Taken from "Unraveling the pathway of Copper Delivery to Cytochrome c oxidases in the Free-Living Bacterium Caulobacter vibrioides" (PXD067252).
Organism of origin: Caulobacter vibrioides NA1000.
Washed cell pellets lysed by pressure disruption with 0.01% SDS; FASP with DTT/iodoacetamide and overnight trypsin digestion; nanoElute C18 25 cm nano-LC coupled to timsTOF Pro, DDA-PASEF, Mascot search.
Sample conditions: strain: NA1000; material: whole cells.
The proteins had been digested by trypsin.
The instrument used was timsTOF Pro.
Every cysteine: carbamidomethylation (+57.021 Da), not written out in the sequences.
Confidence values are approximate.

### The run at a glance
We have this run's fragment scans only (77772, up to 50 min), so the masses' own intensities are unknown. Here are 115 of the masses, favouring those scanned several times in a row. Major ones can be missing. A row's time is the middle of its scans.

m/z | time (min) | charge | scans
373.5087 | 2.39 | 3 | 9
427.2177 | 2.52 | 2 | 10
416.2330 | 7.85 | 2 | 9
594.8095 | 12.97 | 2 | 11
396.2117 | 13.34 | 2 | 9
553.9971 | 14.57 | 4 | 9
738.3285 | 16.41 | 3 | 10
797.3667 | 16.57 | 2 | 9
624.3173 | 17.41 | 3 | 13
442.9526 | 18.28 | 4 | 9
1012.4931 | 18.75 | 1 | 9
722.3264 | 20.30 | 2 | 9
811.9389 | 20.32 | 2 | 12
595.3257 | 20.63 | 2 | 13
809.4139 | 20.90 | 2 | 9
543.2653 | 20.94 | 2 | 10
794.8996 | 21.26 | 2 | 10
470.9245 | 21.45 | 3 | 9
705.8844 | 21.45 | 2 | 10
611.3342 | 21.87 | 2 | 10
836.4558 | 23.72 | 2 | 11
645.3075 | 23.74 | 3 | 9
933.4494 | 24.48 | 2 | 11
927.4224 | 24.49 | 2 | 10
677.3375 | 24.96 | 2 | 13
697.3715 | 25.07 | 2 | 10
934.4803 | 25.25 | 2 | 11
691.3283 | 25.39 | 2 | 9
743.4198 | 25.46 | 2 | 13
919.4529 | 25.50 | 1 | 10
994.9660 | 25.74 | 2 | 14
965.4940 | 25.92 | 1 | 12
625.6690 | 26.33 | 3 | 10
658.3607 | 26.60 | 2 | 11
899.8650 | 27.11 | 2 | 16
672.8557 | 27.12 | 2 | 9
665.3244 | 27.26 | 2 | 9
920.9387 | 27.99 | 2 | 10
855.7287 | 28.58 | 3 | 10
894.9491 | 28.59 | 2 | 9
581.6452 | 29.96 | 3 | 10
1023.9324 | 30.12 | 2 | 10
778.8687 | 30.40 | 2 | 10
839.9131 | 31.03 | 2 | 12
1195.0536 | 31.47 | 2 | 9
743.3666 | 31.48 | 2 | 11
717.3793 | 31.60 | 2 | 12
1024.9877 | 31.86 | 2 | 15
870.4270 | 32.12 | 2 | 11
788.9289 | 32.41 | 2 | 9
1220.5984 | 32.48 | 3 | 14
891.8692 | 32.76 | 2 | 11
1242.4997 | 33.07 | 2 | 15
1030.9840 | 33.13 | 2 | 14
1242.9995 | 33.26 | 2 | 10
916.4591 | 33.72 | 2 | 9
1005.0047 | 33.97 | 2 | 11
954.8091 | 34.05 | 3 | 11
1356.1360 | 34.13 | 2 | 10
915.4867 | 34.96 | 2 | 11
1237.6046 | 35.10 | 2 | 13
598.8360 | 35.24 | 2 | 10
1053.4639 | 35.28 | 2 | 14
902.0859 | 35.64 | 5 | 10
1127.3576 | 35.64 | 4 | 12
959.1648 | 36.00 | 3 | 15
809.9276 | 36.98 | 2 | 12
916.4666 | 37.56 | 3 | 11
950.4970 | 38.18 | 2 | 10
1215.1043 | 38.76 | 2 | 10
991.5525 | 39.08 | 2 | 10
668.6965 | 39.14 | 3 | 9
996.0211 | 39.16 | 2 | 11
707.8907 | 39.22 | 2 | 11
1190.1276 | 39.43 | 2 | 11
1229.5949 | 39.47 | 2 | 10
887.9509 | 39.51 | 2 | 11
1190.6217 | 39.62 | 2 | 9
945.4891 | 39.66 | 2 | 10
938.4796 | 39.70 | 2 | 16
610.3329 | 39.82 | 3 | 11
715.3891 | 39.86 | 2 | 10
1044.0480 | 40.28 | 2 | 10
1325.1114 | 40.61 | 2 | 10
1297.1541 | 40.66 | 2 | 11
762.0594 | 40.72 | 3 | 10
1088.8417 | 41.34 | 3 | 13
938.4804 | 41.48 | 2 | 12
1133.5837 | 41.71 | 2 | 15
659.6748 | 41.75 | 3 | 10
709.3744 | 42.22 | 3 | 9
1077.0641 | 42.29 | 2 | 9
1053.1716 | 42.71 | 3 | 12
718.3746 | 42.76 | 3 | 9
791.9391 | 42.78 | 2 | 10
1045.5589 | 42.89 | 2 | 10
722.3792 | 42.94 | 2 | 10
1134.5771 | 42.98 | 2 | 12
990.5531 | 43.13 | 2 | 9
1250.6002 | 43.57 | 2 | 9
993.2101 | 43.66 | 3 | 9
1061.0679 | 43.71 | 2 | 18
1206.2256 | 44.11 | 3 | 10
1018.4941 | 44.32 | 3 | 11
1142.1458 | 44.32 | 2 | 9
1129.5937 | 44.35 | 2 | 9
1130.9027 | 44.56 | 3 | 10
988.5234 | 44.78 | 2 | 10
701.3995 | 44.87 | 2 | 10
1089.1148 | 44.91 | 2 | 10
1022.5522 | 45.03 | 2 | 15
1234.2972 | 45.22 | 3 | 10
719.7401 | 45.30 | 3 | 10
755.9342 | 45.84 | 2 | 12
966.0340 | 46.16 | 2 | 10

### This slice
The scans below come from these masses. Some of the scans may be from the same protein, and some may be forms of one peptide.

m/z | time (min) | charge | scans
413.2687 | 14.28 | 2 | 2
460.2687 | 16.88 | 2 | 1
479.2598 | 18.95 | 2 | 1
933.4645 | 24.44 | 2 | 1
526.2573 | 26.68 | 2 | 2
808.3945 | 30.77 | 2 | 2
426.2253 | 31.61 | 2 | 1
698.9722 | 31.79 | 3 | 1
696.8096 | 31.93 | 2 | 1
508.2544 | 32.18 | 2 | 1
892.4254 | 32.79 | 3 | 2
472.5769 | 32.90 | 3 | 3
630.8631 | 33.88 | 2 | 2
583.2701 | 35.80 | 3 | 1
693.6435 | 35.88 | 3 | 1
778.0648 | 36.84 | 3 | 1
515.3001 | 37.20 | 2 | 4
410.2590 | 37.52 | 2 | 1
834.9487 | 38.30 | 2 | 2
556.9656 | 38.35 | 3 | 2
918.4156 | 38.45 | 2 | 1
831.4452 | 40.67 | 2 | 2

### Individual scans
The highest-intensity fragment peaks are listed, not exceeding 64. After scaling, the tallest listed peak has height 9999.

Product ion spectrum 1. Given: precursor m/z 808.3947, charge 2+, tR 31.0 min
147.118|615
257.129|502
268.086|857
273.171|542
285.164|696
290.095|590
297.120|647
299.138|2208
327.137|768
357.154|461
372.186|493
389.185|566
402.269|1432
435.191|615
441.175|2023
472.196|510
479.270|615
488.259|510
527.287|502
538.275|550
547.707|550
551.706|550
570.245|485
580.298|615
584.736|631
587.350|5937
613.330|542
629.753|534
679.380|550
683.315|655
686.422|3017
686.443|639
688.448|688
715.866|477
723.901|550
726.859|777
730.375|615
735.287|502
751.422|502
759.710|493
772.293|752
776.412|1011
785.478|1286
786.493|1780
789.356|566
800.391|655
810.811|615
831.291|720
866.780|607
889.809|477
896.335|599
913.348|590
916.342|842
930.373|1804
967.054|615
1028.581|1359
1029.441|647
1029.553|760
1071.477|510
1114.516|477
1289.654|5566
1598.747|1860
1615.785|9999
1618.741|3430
Fragment annotation: 299.138: a2; 327.137: b2; 402.269: y4; 441.175: b3; 587.350: y6; 686.422: y7; 726.859: y13^2; 785.478: y8; 831.291: b6; 913.348: b7-NH3; 930.373: b7; 1028.581: y10; 1029.441: b8; 1289.654: y12; 1615.785: prec
Candidate sequences: {"YYNM[+15.9949]DQVVGQALAK": "confident, 99%"}

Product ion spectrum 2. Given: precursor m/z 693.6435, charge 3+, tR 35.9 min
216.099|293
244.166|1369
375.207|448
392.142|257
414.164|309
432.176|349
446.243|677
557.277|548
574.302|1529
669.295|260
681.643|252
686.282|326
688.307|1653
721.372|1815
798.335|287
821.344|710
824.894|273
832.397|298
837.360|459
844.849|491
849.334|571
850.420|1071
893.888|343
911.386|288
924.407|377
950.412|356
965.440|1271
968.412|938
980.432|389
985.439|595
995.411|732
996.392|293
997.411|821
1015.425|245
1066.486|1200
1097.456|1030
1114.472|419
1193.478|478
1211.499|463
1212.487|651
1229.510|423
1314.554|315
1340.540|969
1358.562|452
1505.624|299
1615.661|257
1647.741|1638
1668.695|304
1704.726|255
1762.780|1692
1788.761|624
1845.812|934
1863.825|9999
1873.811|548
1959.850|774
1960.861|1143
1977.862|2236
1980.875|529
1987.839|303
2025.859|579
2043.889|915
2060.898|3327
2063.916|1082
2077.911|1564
Fragment annotation: 216.099: b2; 244.166: y2; 375.207: y3; 414.164: b4-H2O; 432.176: b4; 446.243: y4; 557.277: y5-NH3; 574.302: y5; 686.282: b6-NH3; 721.372: y6; 832.397: y7-H2O; 849.334: b7-NH3; 850.420: y7; 965.440: y8; 980.432: y16-H2O^2; 995.411: b8-H2O; 996.392: b8-NH3; 1066.486: y9; 1097.456: b9-NH3; 1114.472: b9; 1211.499: b10-H2O; 1212.487: b10-NH3; 1229.510: b10; 1340.540: b11-H2O; 1358.562: b11; 1505.624: b12; 1615.661: b13-H2O; 1647.741: y13; 1704.726: b14; 1762.780: y14; 1845.812: y15-H2O; 1863.825: y15; 1959.850: y16-H2O; 1960.861: y16-NH3; 1977.862: y16
Candidate sequences: {"TNTDDRYFTDEFQAMPK": "confident, 99%"}

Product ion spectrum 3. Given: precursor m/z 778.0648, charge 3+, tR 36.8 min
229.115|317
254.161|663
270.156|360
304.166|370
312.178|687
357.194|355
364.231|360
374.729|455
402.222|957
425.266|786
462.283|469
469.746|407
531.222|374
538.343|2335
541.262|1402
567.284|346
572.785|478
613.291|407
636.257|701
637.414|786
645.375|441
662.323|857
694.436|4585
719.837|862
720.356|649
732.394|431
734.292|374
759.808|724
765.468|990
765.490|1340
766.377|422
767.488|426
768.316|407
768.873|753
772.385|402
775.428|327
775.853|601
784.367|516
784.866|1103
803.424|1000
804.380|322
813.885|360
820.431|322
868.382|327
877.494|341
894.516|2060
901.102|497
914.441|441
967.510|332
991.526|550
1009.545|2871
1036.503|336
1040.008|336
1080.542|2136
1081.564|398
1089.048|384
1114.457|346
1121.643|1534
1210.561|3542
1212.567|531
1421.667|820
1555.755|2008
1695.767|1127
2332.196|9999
Fragment annotation: 254.161: b2; 312.178: y2; 374.729: y7-NH3^2; 402.222: b8^2; 425.266: y3; 538.343: y4; 541.262: b10^2; 637.414: y5; 662.323: b12^2; 694.436: y6; 719.837: b13^2; 732.394: b7; 765.468: y7; 772.385: prec-NH3^3; 775.428: a8; 775.853: b14-NH3^2; 784.367: b14^2; 803.424: b8; 877.494: y8-NH3; 894.516: y8; 991.526: y9-H2O; 1009.545: y9; 1040.008: y19^2; 1210.561: b11; 1421.667: b13-NH3; 1695.767: b16
Candidate sequences: {"RPHIGGNAYDELDEAGVLLHR": "confident, 99%"}

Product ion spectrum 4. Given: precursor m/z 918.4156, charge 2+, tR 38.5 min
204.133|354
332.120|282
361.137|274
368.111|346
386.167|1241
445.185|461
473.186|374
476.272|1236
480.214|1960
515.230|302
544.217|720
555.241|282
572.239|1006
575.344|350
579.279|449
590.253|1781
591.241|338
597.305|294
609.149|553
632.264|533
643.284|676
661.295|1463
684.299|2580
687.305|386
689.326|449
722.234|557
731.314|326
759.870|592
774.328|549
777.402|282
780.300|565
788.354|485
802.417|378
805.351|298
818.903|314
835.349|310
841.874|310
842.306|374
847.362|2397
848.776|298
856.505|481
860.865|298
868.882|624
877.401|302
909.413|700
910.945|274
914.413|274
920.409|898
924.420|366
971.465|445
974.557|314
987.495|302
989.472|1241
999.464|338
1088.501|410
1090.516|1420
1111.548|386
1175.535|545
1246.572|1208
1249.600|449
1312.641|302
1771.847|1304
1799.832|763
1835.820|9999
Fragment annotation: 204.133: y2; 386.167: b5; 480.214: y4; 572.239: b7-H2O; 590.253: b7; 643.284: b8-H2O; 661.295: b8; 684.299: y6; 805.351: b10; 847.362: y7; 868.882: y18^2; 909.413: prec-H2O^2; 971.465: b12-H2O; 989.472: b12; 1088.501: y10; 1175.535: y11; 1246.572: y12; 1835.820: prec
Candidate sequences: {"VGGGDGFASGLAYGFM[+15.9949]EGK": "confident, 99%"}

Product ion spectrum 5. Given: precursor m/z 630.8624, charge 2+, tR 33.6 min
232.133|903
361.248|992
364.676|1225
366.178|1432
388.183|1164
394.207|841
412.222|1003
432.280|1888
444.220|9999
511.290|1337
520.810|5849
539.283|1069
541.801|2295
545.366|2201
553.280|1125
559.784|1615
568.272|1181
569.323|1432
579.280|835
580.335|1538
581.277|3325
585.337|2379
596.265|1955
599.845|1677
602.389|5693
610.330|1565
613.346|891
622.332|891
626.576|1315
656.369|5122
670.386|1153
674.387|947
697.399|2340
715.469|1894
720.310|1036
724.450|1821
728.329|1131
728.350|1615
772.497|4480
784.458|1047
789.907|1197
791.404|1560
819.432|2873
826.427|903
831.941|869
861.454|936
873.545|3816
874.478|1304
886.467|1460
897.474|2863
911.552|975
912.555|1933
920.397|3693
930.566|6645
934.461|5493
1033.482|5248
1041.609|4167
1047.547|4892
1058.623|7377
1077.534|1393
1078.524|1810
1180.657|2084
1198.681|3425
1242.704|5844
Fragment annotation: 361.248: y3; 388.183: b4; 432.280: y4; 520.810: y11-H2O^2; 545.366: y5; 580.335: y12^2; 602.389: y6; 715.469: y7; 772.497: y8; 873.545: y9; 912.555: y10-H2O; 930.566: y10; 1041.609: y11-NH3; 1058.623: y11
Candidate sequences: {"TTQGTGLGLALTK": "confident, 99%"}
Probable co-eluting peptide: TELDHPQHRPNVGVVLFHPDGR (4+), giving 444.220: y4; 581.277: y5; 596.265: b5; 728.350: y6

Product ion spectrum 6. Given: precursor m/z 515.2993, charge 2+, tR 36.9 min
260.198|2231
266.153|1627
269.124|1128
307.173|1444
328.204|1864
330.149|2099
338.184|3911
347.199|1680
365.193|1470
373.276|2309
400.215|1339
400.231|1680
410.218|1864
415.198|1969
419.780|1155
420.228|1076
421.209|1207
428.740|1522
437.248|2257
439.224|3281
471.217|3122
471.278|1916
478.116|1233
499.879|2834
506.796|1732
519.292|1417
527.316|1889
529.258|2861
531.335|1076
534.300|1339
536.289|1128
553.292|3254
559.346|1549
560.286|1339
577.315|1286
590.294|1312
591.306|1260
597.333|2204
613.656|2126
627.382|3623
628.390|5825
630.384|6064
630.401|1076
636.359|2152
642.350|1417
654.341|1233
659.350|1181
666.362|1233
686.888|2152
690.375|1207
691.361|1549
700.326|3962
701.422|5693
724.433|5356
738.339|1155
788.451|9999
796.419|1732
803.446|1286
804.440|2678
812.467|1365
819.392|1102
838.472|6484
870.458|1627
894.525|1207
Fragment annotation: 260.198: y2; 400.215: b5; 471.278: y4-NH3; 559.346: y5; 630.384: y6; 701.422: y7; 788.451: y8
Candidate sequences: {"AGLSAAADLLK": "confident, 99%"}

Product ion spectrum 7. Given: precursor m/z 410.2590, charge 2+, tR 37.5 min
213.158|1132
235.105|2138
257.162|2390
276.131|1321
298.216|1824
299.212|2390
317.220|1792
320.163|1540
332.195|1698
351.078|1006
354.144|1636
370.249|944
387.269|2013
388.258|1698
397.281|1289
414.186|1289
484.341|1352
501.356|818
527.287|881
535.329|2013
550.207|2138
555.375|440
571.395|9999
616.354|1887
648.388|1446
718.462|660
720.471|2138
Fragment annotation: 257.162: y2-NH3; 320.163: b3; 332.195: int FAL; 370.249: y3-NH3; 387.269: y3; 397.281: int ALLV; 571.395: y5; 718.462: y6
Candidate sequences: {"TFALLVR": "fairly confident, 95%"}

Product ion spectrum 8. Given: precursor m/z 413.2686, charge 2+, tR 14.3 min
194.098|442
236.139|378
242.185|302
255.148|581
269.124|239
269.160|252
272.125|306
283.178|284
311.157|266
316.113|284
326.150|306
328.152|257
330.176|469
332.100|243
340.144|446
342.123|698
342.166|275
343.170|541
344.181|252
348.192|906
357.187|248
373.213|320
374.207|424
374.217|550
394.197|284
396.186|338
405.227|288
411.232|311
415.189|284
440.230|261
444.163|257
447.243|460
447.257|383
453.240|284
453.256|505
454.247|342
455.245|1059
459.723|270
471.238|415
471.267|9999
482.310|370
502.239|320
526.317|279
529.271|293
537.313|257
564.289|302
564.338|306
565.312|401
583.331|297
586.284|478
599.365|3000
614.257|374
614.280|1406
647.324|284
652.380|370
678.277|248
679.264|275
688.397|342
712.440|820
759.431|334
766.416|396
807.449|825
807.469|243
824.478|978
Fragment annotation: 236.139: y5^2; 283.178: int KPG; 357.187: y4-NH3; 374.217: y4; 454.247: y5-NH3; 471.267: y5; 599.365: y6
Candidate sequences: {"ILKPGAAR": "confident, 99%"}

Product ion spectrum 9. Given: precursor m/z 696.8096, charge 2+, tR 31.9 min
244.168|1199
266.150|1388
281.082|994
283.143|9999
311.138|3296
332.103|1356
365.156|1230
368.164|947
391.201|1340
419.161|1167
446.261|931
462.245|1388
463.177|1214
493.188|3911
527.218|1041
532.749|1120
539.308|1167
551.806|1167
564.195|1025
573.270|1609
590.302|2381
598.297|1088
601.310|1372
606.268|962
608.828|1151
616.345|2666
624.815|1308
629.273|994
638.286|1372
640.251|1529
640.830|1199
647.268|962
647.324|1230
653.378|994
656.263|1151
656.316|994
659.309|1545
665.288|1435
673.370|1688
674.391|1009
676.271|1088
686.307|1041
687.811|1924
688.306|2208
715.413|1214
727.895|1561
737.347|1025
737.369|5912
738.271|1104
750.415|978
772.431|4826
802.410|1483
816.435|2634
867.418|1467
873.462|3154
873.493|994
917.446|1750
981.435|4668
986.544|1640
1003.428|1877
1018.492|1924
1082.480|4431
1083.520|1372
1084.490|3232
Fragment annotation: 244.168: y2; 283.143: a2; 311.138: b2; 391.201: y3; 462.245: y4; 527.218: b4; 532.749: y9-H2O^2; 573.270: y5-NH3; 590.302: y5; 606.268: y10-H2O^2; 656.263: b5; 673.370: y6-CH4SO; 687.811: prec-H2O^2; 688.306: prec-NH3^2; 737.369: y6; 802.410: y7-CH4SO; 917.446: y8-CH4SO; 981.435: y8; 1018.492: y9-CH4SO; 1082.480: y9
Candidate sequences: {"YFTDEFQAM[+15.9949]PK": "confident, 99%"}
Probable co-eluting peptide: RPYTQGLGLETVGVTPDKR (3+), giving 616.345: y5; 715.413: y6; 772.431: y7; 873.462: b8; 986.544: b9

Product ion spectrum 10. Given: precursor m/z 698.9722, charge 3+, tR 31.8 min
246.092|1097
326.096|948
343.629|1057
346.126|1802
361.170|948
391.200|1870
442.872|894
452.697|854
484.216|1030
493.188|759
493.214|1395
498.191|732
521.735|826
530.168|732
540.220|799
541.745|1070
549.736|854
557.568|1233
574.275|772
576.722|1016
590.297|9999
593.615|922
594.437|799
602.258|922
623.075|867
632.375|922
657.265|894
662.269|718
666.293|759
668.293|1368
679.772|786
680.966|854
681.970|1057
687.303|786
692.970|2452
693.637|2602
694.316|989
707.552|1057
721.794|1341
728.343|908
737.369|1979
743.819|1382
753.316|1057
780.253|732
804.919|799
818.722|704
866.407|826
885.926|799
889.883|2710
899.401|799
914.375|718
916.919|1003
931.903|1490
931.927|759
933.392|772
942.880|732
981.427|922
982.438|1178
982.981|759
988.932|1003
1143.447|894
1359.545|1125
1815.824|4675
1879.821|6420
Relative to scan 2, this peptide measures about 15.99 Da heavier. Shifted by that mass: that scan's y3 to 391.200, y5 to 590.297, y6 to 737.369, y7 to 866.407, y8 to 981.427.
Fragment annotation: 346.126: int TDE; 391.200: y3; 530.168: b5-NH3; 541.745: y9^2; 590.297: y5; 679.772: b11^2; 692.970: prec-H2O^3; 737.369: y6; 753.316: b12^2; 866.407: y7; 889.883: y14^2; 931.903: y15-NH3^2; 981.427: y8; 988.932: y16-NH3^2; 1815.824: y15-CH4SO; 1879.821: y15
Candidate sequences: {"TNTDDRYFTDEFQAM[+15.9949]PK": "confident, 99%"}

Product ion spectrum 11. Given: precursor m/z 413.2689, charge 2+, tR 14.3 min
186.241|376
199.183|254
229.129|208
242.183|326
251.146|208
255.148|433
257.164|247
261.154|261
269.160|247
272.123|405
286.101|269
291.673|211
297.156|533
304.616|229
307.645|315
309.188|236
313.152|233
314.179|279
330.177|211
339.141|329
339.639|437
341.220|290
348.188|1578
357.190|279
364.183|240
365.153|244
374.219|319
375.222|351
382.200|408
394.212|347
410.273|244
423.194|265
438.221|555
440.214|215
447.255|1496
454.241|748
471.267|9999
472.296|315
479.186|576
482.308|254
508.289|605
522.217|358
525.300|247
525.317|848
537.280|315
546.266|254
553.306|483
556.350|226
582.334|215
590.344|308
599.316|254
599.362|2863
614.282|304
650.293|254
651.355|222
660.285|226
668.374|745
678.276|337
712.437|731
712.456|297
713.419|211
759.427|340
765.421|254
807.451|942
The same precursor as scan 8 and at about the same time. The peaks in common include scan 8's y4, y5 and y6.
Fragment annotation: 199.183: a2; 229.129: y2-NH3; 291.673: y6-NH3^2; 297.156: int PGAA; 357.190: y4-NH3; 374.219: y4; 454.241: y5-NH3; 471.267: y5; 582.334: y6-NH3; 599.362: y6; 712.437: y7
Candidate sequences: {"ILKPGAAR": "confident, 99%"}

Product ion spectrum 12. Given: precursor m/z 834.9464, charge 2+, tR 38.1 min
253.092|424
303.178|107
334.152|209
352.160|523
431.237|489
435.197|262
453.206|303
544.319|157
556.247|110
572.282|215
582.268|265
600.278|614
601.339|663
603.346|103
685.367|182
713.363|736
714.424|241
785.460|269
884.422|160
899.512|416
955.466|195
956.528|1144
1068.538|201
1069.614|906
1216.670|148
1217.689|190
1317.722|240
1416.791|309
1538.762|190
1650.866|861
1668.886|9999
Fragment annotation: 253.092: b2; 303.178: y3; 334.152: b3-H2O; 352.160: b3; 431.237: y5; 435.197: b4-H2O; 453.206: b4; 544.319: y6; 572.282: a5; 582.268: b5-H2O; 600.278: b5; 601.339: y7; 685.367: a6; 713.363: b6; 714.424: y8; 785.460: y9; 884.422: b8; 899.512: y10; 955.466: b9; 956.528: y11; 1068.538: b10; 1069.614: y12; 1216.670: y13; 1317.722: y14; 1416.791: y15; 1668.886: prec
Candidate sequences: {"HDVTFIGNAIGLGAAGR": "confident, 99%"}

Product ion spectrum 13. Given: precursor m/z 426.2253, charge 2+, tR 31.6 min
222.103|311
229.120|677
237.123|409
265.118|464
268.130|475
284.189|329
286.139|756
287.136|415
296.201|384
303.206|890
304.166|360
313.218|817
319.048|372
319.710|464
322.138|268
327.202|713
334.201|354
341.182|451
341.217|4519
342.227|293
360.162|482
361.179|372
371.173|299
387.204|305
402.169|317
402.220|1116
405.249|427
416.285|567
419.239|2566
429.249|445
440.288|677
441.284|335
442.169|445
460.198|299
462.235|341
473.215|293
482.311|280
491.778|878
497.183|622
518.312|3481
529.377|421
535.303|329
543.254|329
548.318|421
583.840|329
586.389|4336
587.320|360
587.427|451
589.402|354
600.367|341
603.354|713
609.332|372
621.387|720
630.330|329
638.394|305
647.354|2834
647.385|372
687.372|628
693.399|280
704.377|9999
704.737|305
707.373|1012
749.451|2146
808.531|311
Fragment annotation: 268.130: int GEV-H2O; 286.139: int GEV; 402.220: y3-NH3; 419.239: y3; 518.312: y4; 630.330: y5-NH3; 647.354: y5; 704.377: y6
Candidate sequences: {"FGEVMLR": "confident, 98%"}

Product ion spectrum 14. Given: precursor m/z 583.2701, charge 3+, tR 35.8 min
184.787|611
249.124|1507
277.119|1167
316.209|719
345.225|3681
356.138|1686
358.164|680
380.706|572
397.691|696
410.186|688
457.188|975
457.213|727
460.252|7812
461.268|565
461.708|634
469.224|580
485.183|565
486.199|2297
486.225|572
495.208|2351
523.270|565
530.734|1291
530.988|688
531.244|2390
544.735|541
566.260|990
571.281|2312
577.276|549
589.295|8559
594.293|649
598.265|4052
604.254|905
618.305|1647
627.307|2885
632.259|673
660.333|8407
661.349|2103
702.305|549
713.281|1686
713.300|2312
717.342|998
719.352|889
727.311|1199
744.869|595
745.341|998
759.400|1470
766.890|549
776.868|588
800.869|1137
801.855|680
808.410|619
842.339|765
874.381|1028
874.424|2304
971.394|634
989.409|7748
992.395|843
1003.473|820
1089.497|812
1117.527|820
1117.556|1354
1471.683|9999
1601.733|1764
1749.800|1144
Fragment annotation: 249.124: a2; 277.119: b2; 345.225: y3; 356.138: int SMH; 358.164: int LED; 460.252: y4; 469.224: int SMHL; 485.183: int ESMH; 486.199: b8-H2O^2; 495.208: b8^2; 544.735: b9^2; 571.281: y5-H2O; 577.276: prec-H2O^3; 589.295: y5; 604.254: a5; 618.305: y11-H2O^2; 627.307: y11^2; 632.259: b5; 660.333: y6; 702.305: b12^2; 717.342: a6; 745.341: b6; 759.400: y7; 800.869: y14^2; 874.381: b7; 874.424: y8; 971.394: b8-H2O; 989.409: b8; 1003.473: y9; 1471.683: y13
Candidate sequences: {"FESMHLEDVAEDAVR": "confident, 99%"}

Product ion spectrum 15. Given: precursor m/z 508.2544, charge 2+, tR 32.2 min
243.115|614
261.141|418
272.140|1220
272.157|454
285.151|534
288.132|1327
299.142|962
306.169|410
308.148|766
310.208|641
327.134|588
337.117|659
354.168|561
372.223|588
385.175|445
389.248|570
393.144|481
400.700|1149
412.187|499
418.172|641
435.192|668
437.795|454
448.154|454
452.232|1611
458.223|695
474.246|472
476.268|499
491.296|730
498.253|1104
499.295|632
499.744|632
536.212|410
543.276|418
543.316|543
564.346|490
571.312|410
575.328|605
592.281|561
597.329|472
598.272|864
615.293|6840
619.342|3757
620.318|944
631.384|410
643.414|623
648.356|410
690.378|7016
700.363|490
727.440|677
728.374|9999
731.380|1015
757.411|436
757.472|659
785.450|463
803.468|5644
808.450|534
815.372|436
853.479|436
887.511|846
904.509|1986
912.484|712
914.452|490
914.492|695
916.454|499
Fragment annotation: 272.140: y2-NH3; 288.132: b2; 308.148: y4^2; 435.192: y3-NH3; 452.232: y3; 499.744: prec-NH3^2; 598.272: y4-NH3; 615.293: y4; 728.374: y5; 914.452: y6
Candidate sequences: {"TWLYYNR": "confident, 99%"}

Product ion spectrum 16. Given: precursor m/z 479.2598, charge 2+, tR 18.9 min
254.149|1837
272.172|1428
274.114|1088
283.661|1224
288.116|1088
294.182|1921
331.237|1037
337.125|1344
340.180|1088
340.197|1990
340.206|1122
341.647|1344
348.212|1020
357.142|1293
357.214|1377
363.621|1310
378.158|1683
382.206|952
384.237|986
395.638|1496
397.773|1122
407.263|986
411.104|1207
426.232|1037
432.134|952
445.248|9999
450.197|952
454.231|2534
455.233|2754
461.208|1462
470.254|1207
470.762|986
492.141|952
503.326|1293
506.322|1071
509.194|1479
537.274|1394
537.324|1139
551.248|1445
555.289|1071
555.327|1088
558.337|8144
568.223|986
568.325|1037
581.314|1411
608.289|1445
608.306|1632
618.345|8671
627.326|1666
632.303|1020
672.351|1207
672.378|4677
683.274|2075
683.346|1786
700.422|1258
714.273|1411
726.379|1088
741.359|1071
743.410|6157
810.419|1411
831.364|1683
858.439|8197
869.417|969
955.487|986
Fragment annotation: 445.248: y4; 470.254: prec-H2O^2; 558.337: y5; 672.378: y6; 726.379: y7-NH3; 743.410: y7; 858.439: y8
Candidate sequences: {"VDANLAAQR": "confident, 99%"}

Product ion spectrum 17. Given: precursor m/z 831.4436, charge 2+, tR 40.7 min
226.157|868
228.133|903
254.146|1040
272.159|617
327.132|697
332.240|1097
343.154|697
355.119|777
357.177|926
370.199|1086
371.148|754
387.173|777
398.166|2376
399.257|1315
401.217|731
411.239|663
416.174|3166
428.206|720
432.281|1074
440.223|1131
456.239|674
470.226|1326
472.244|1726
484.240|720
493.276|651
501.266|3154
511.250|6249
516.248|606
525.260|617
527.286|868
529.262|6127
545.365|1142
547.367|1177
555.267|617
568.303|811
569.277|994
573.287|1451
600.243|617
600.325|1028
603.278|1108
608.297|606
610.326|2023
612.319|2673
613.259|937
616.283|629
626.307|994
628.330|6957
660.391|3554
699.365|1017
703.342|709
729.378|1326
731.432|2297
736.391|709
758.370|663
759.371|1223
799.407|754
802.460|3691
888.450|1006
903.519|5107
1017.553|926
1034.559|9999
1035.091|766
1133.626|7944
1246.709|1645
Fragment annotation: 228.133: int GGL; 357.177: int EGGL; 398.166: b5-H2O; 399.257: int ITAI; 416.174: b5; 432.281: y4; 501.266: a6; 511.250: b6-H2O; 529.262: b6; 545.365: y5; 610.326: b7-H2O; 628.330: b7; 660.391: y6; 731.432: y7; 736.391: y15-H2O^2; 759.371: b8; 802.460: y8; 903.519: y9; 1034.559: y10; 1133.626: y11; 1246.709: y12
Candidate sequences: {"TAEGGLVMTAADITAIK": "confident, 99%"}

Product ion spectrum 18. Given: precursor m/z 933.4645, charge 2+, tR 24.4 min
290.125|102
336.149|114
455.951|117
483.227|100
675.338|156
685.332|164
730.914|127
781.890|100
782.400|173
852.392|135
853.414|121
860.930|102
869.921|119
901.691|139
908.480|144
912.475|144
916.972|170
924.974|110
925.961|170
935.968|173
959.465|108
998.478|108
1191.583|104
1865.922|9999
Fragment annotation: 675.338: y5; 908.480: b9; 1191.583: b12; 1865.922: prec
Candidate sequences: {"GHSAASQIRPGEVNWEK": "tentative, 60%"}

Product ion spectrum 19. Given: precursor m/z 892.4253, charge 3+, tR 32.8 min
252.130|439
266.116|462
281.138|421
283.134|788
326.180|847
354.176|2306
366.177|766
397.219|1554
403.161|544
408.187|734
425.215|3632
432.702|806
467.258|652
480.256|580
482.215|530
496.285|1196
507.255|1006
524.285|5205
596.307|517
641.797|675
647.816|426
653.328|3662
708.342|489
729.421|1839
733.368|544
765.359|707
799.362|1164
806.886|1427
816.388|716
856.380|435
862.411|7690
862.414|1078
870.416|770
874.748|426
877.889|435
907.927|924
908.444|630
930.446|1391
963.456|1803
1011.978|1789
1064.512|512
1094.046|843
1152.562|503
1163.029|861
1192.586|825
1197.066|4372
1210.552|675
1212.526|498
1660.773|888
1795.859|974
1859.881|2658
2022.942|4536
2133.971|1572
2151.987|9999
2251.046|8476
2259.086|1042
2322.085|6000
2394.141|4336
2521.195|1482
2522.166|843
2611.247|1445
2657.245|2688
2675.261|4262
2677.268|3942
Fragment annotation: 266.116: b3-NH3; 354.176: b4; 397.219: a5; 408.187: b5-NH3; 425.215: b5; 507.255: b6-NH3; 524.285: b6; 596.307: int PQAAVE; 641.797: y12^2; 653.328: b7; 708.342: y6; 765.359: y7; 799.362: b8-NH3; 816.388: b8; 856.380: b9-NH3; 862.411: y8; 930.446: y19^2; 963.456: y9; 1011.978: y20^2; 1064.512: y10; 1152.562: b12; 1197.066: y24^2; 1660.773: y16; 1795.859: b19-H2O; 1859.881: y19; 2022.942: y20; 2133.971: y21-H2O; 2151.987: y21; 2251.046: y22; 2322.085: y23; 2521.195: y25; 2675.261: prec
Candidate sequences: {"GPQAAVEYGAAHGALAM[+15.9949]TTPGDTSMVR": "confident, 99%"}

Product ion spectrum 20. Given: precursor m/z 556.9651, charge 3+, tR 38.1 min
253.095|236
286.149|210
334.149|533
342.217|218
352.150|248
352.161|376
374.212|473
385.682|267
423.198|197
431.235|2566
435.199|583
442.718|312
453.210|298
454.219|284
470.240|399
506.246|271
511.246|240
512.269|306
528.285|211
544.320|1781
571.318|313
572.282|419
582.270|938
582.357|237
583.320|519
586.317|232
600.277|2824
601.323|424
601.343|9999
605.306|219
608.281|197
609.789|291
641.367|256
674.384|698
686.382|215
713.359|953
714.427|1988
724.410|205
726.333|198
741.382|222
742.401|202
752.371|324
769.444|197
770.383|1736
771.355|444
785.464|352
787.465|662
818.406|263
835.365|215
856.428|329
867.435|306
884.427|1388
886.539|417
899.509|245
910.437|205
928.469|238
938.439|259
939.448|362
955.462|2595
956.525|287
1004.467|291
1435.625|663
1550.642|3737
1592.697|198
The same neutral mass as scan 12, in a different charge state and at about the same time. Recurring here: that scan's b9, y5, y6, y7, y8, y9, y10 and y11.
Fragment annotation: 253.095: b2; 286.149: y3-NH3; 334.149: b3-H2O; 352.161: b3; 374.212: y4; 431.235: y5; 435.199: b4-H2O; 442.718: b8^2; 453.210: b4; 544.320: y6; 572.282: a5; 582.270: b5-H2O; 600.277: b5; 601.343: y7; 713.359: b6; 714.427: y8; 752.371: b7-H2O; 770.383: b7; 785.464: y9; 856.428: a8; 884.427: b8; 899.509: y10; 938.439: b9-NH3; 955.462: b9; 956.525: y11
Candidate sequences: {"HDVTFIGNAIGLGAAGR": "confident, 99%"}
Probable co-eluting peptide: HRPDYTPHVDCGDFVVVINADKVK (5+), giving 506.246: b4; 674.384: y6; 787.465: y7; 886.539: y8; 1004.467: b8; 1435.625: b12; 1550.642: b13

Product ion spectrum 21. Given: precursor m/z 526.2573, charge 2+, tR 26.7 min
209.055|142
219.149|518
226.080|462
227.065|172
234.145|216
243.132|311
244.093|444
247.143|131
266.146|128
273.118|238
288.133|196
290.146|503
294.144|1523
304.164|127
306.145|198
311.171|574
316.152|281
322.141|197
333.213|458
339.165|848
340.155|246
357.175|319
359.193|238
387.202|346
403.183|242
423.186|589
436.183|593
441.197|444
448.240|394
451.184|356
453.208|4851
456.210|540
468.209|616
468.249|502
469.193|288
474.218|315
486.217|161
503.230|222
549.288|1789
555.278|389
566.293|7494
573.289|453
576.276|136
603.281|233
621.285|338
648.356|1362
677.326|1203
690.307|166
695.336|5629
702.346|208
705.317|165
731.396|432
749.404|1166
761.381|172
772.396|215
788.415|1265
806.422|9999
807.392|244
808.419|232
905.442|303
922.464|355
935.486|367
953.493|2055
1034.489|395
Fragment annotation: 226.080: b2-H2O; 227.065: b2-NH3; 243.132: int LE; 244.093: b2; 273.118: y2-NH3; 290.146: y2; 339.165: b3-H2O; 357.175: b3; 436.183: y3-NH3; 453.208: y3; 468.209: b4-H2O; 469.193: b4-NH3; 486.217: b4; 566.293: y4; 677.326: y5-H2O; 695.336: y5; 808.419: y6; 905.442: y7-NH3; 922.464: y7
Candidate sequences: {"ENLEIYDR": "confident, 99%"}

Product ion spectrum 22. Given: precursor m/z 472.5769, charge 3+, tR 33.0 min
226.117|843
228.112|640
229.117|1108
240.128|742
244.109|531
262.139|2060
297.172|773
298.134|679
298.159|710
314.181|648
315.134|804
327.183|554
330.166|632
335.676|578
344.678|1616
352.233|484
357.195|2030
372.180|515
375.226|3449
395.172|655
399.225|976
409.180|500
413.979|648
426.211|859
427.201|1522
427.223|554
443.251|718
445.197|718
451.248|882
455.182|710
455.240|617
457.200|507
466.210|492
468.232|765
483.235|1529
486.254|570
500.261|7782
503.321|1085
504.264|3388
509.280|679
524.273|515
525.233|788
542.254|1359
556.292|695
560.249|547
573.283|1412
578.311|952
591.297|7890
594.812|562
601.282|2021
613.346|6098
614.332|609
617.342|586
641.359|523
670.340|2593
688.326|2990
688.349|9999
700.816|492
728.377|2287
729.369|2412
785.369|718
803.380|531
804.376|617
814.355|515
Fragment annotation: 229.117: int LD; 244.109: int WG; 262.139: y2; 330.166: int SEL; 335.676: y6-H2O^2; 344.678: y6^2; 375.226: y3; 426.211: b3-NH3; 483.235: b4-NH3; 486.254: y4-H2O; 500.261: b4; 504.264: y4; 573.283: y5-H2O; 591.297: y5; 613.346: b5; 670.340: y6-H2O; 688.349: y6; 728.377: b6; 785.369: y7-H2O; 803.380: y7
Candidate sequences: {"KQWGLDPSELDK": "confident, 99%"}

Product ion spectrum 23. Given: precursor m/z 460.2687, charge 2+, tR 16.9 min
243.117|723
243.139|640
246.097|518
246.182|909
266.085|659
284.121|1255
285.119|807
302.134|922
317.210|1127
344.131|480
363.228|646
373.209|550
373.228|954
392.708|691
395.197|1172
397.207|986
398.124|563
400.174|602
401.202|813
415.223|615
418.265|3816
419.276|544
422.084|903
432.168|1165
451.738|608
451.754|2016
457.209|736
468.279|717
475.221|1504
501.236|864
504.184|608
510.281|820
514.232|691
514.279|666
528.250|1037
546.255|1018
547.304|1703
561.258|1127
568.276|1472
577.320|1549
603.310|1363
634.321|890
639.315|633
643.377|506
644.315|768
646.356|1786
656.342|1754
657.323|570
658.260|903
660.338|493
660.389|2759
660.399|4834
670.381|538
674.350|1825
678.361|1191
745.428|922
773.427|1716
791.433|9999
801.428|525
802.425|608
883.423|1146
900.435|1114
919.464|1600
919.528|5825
Fragment annotation: 243.117: b2-NH3; 246.182: y2; 284.121: int ETA-H2O; 302.134: int ETA; 373.228: b3; 401.202: int ETAV; 418.265: y4; 451.754: prec-NH3^2; 475.221: int MIET; 547.304: y5; 603.310: b5; 643.377: y6-NH3; 646.356: a6; 656.342: b6-H2O; 657.323: b6-NH3; 660.389: y6; 674.350: b6; 745.428: a7; 773.427: b7; 791.433: y7; 919.528: prec
Candidate sequences: {"KMIETAVK": "confident, 99%"}

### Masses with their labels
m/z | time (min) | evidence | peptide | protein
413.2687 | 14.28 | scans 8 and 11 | ILKPGAAR | pleC
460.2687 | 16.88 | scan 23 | KMIETAVK | 2-dehydro-3-deoxygluconokinase (A0A0H3C7R2)
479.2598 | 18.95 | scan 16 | VDANLAAQR | pleC
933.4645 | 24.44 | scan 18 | GHSAASQIRPGEVNWEK (uncertain) | 2-dehydro-3-deoxygluconokinase (A0A0H3C7R2), if the peptide is right
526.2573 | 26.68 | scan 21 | ENLEIYDR | 2-dehydro-3-deoxygluconokinase (A0A0H3C7R2)
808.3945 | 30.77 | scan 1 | YYNM[+15.9949]DQVVGQALAK | UDP-galactopyranose mutase (A0A0H3C4Q9)
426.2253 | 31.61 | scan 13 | FGEVMLR | 2-dehydro-3-deoxygluconokinase (A0A0H3C7R2)
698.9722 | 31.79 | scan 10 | TNTDDRYFTDEFQAM[+15.9949]PK | UDP-galactopyranose mutase (A0A0H3C4Q9)
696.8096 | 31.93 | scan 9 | YFTDEFQAM[+15.9949]PK | UDP-galactopyranose mutase (A0A0H3C4Q9)
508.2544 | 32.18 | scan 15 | TWLYYNR | Lipid A 3-O-deacylase PagL (A0A0H3CBQ1)
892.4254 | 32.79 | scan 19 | GPQAAVEYGAAHGALAM[+15.9949]TTPGDTSMVR | 2-dehydro-3-deoxygluconokinase (A0A0H3C7R2)
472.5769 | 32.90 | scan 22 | KQWGLDPSELDK | UDP-galactopyranose mutase (A0A0H3C4Q9)
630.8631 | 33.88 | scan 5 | TTQGTGLGLALTK | pleC
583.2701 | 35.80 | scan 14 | FESMHLEDVAEDAVR | pleC
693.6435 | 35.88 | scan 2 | TNTDDRYFTDEFQAMPK | UDP-galactopyranose mutase (A0A0H3C4Q9)
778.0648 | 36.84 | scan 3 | RPHIGGNAYDELDEAGVLLHR | UDP-galactopyranose mutase (A0A0H3C4Q9)
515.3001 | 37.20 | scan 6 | AGLSAAADLLK | pleC
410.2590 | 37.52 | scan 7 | TFALLVR | D-xylose 1-dehydrogenase (A0A0H3C5X9)
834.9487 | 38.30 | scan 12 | HDVTFIGNAIGLGAAGR | Lipid A 3-O-deacylase PagL (A0A0H3CBQ1)
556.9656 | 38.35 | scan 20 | HDVTFIGNAIGLGAAGR | Lipid A 3-O-deacylase PagL (A0A0H3CBQ1)
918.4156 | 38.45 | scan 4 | VGGGDGFASGLAYGFM[+15.9949]EGK | 2-dehydro-3-deoxygluconokinase (A0A0H3C7R2)
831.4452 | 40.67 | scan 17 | TAEGGLVMTAADITAIK | pleC

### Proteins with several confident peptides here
- Scans 1, 2, 3, 9, 10 and 22: 5 peptides of UDP-galactopyranose mutase (CCNA_00465, A0A0H3C4Q9). These scans cover residues 39-59, 161-172, 182-198 and 350-363 of its 370 residues.
- Scans 4, 13, 19, 21 and 23: 5 peptides of 2-dehydro-3-deoxygluconokinase (CCNA_01563, A0A0H3C7R2). These scans cover residues 21-27, 251-258 and 298-351 of its 368 residues. Scan 18 may belong here too.
- Scans 5, 6, 8, 11, 14, 16 and 17: 6 peptides of Non-motile and phage-resistance protein (pleC, P37894). These scans cover residues 77-96, 488-495, 537-553, 675-689 and 788-800 of its 842 residues.
- Scans 12, 15 and 20: 2 peptides of Lipid A 3-O-deacylase PagL (CCNA_03202, A0A0H3CBQ1). These scans cover residues 38-54 and 145-151 of its 208 residues.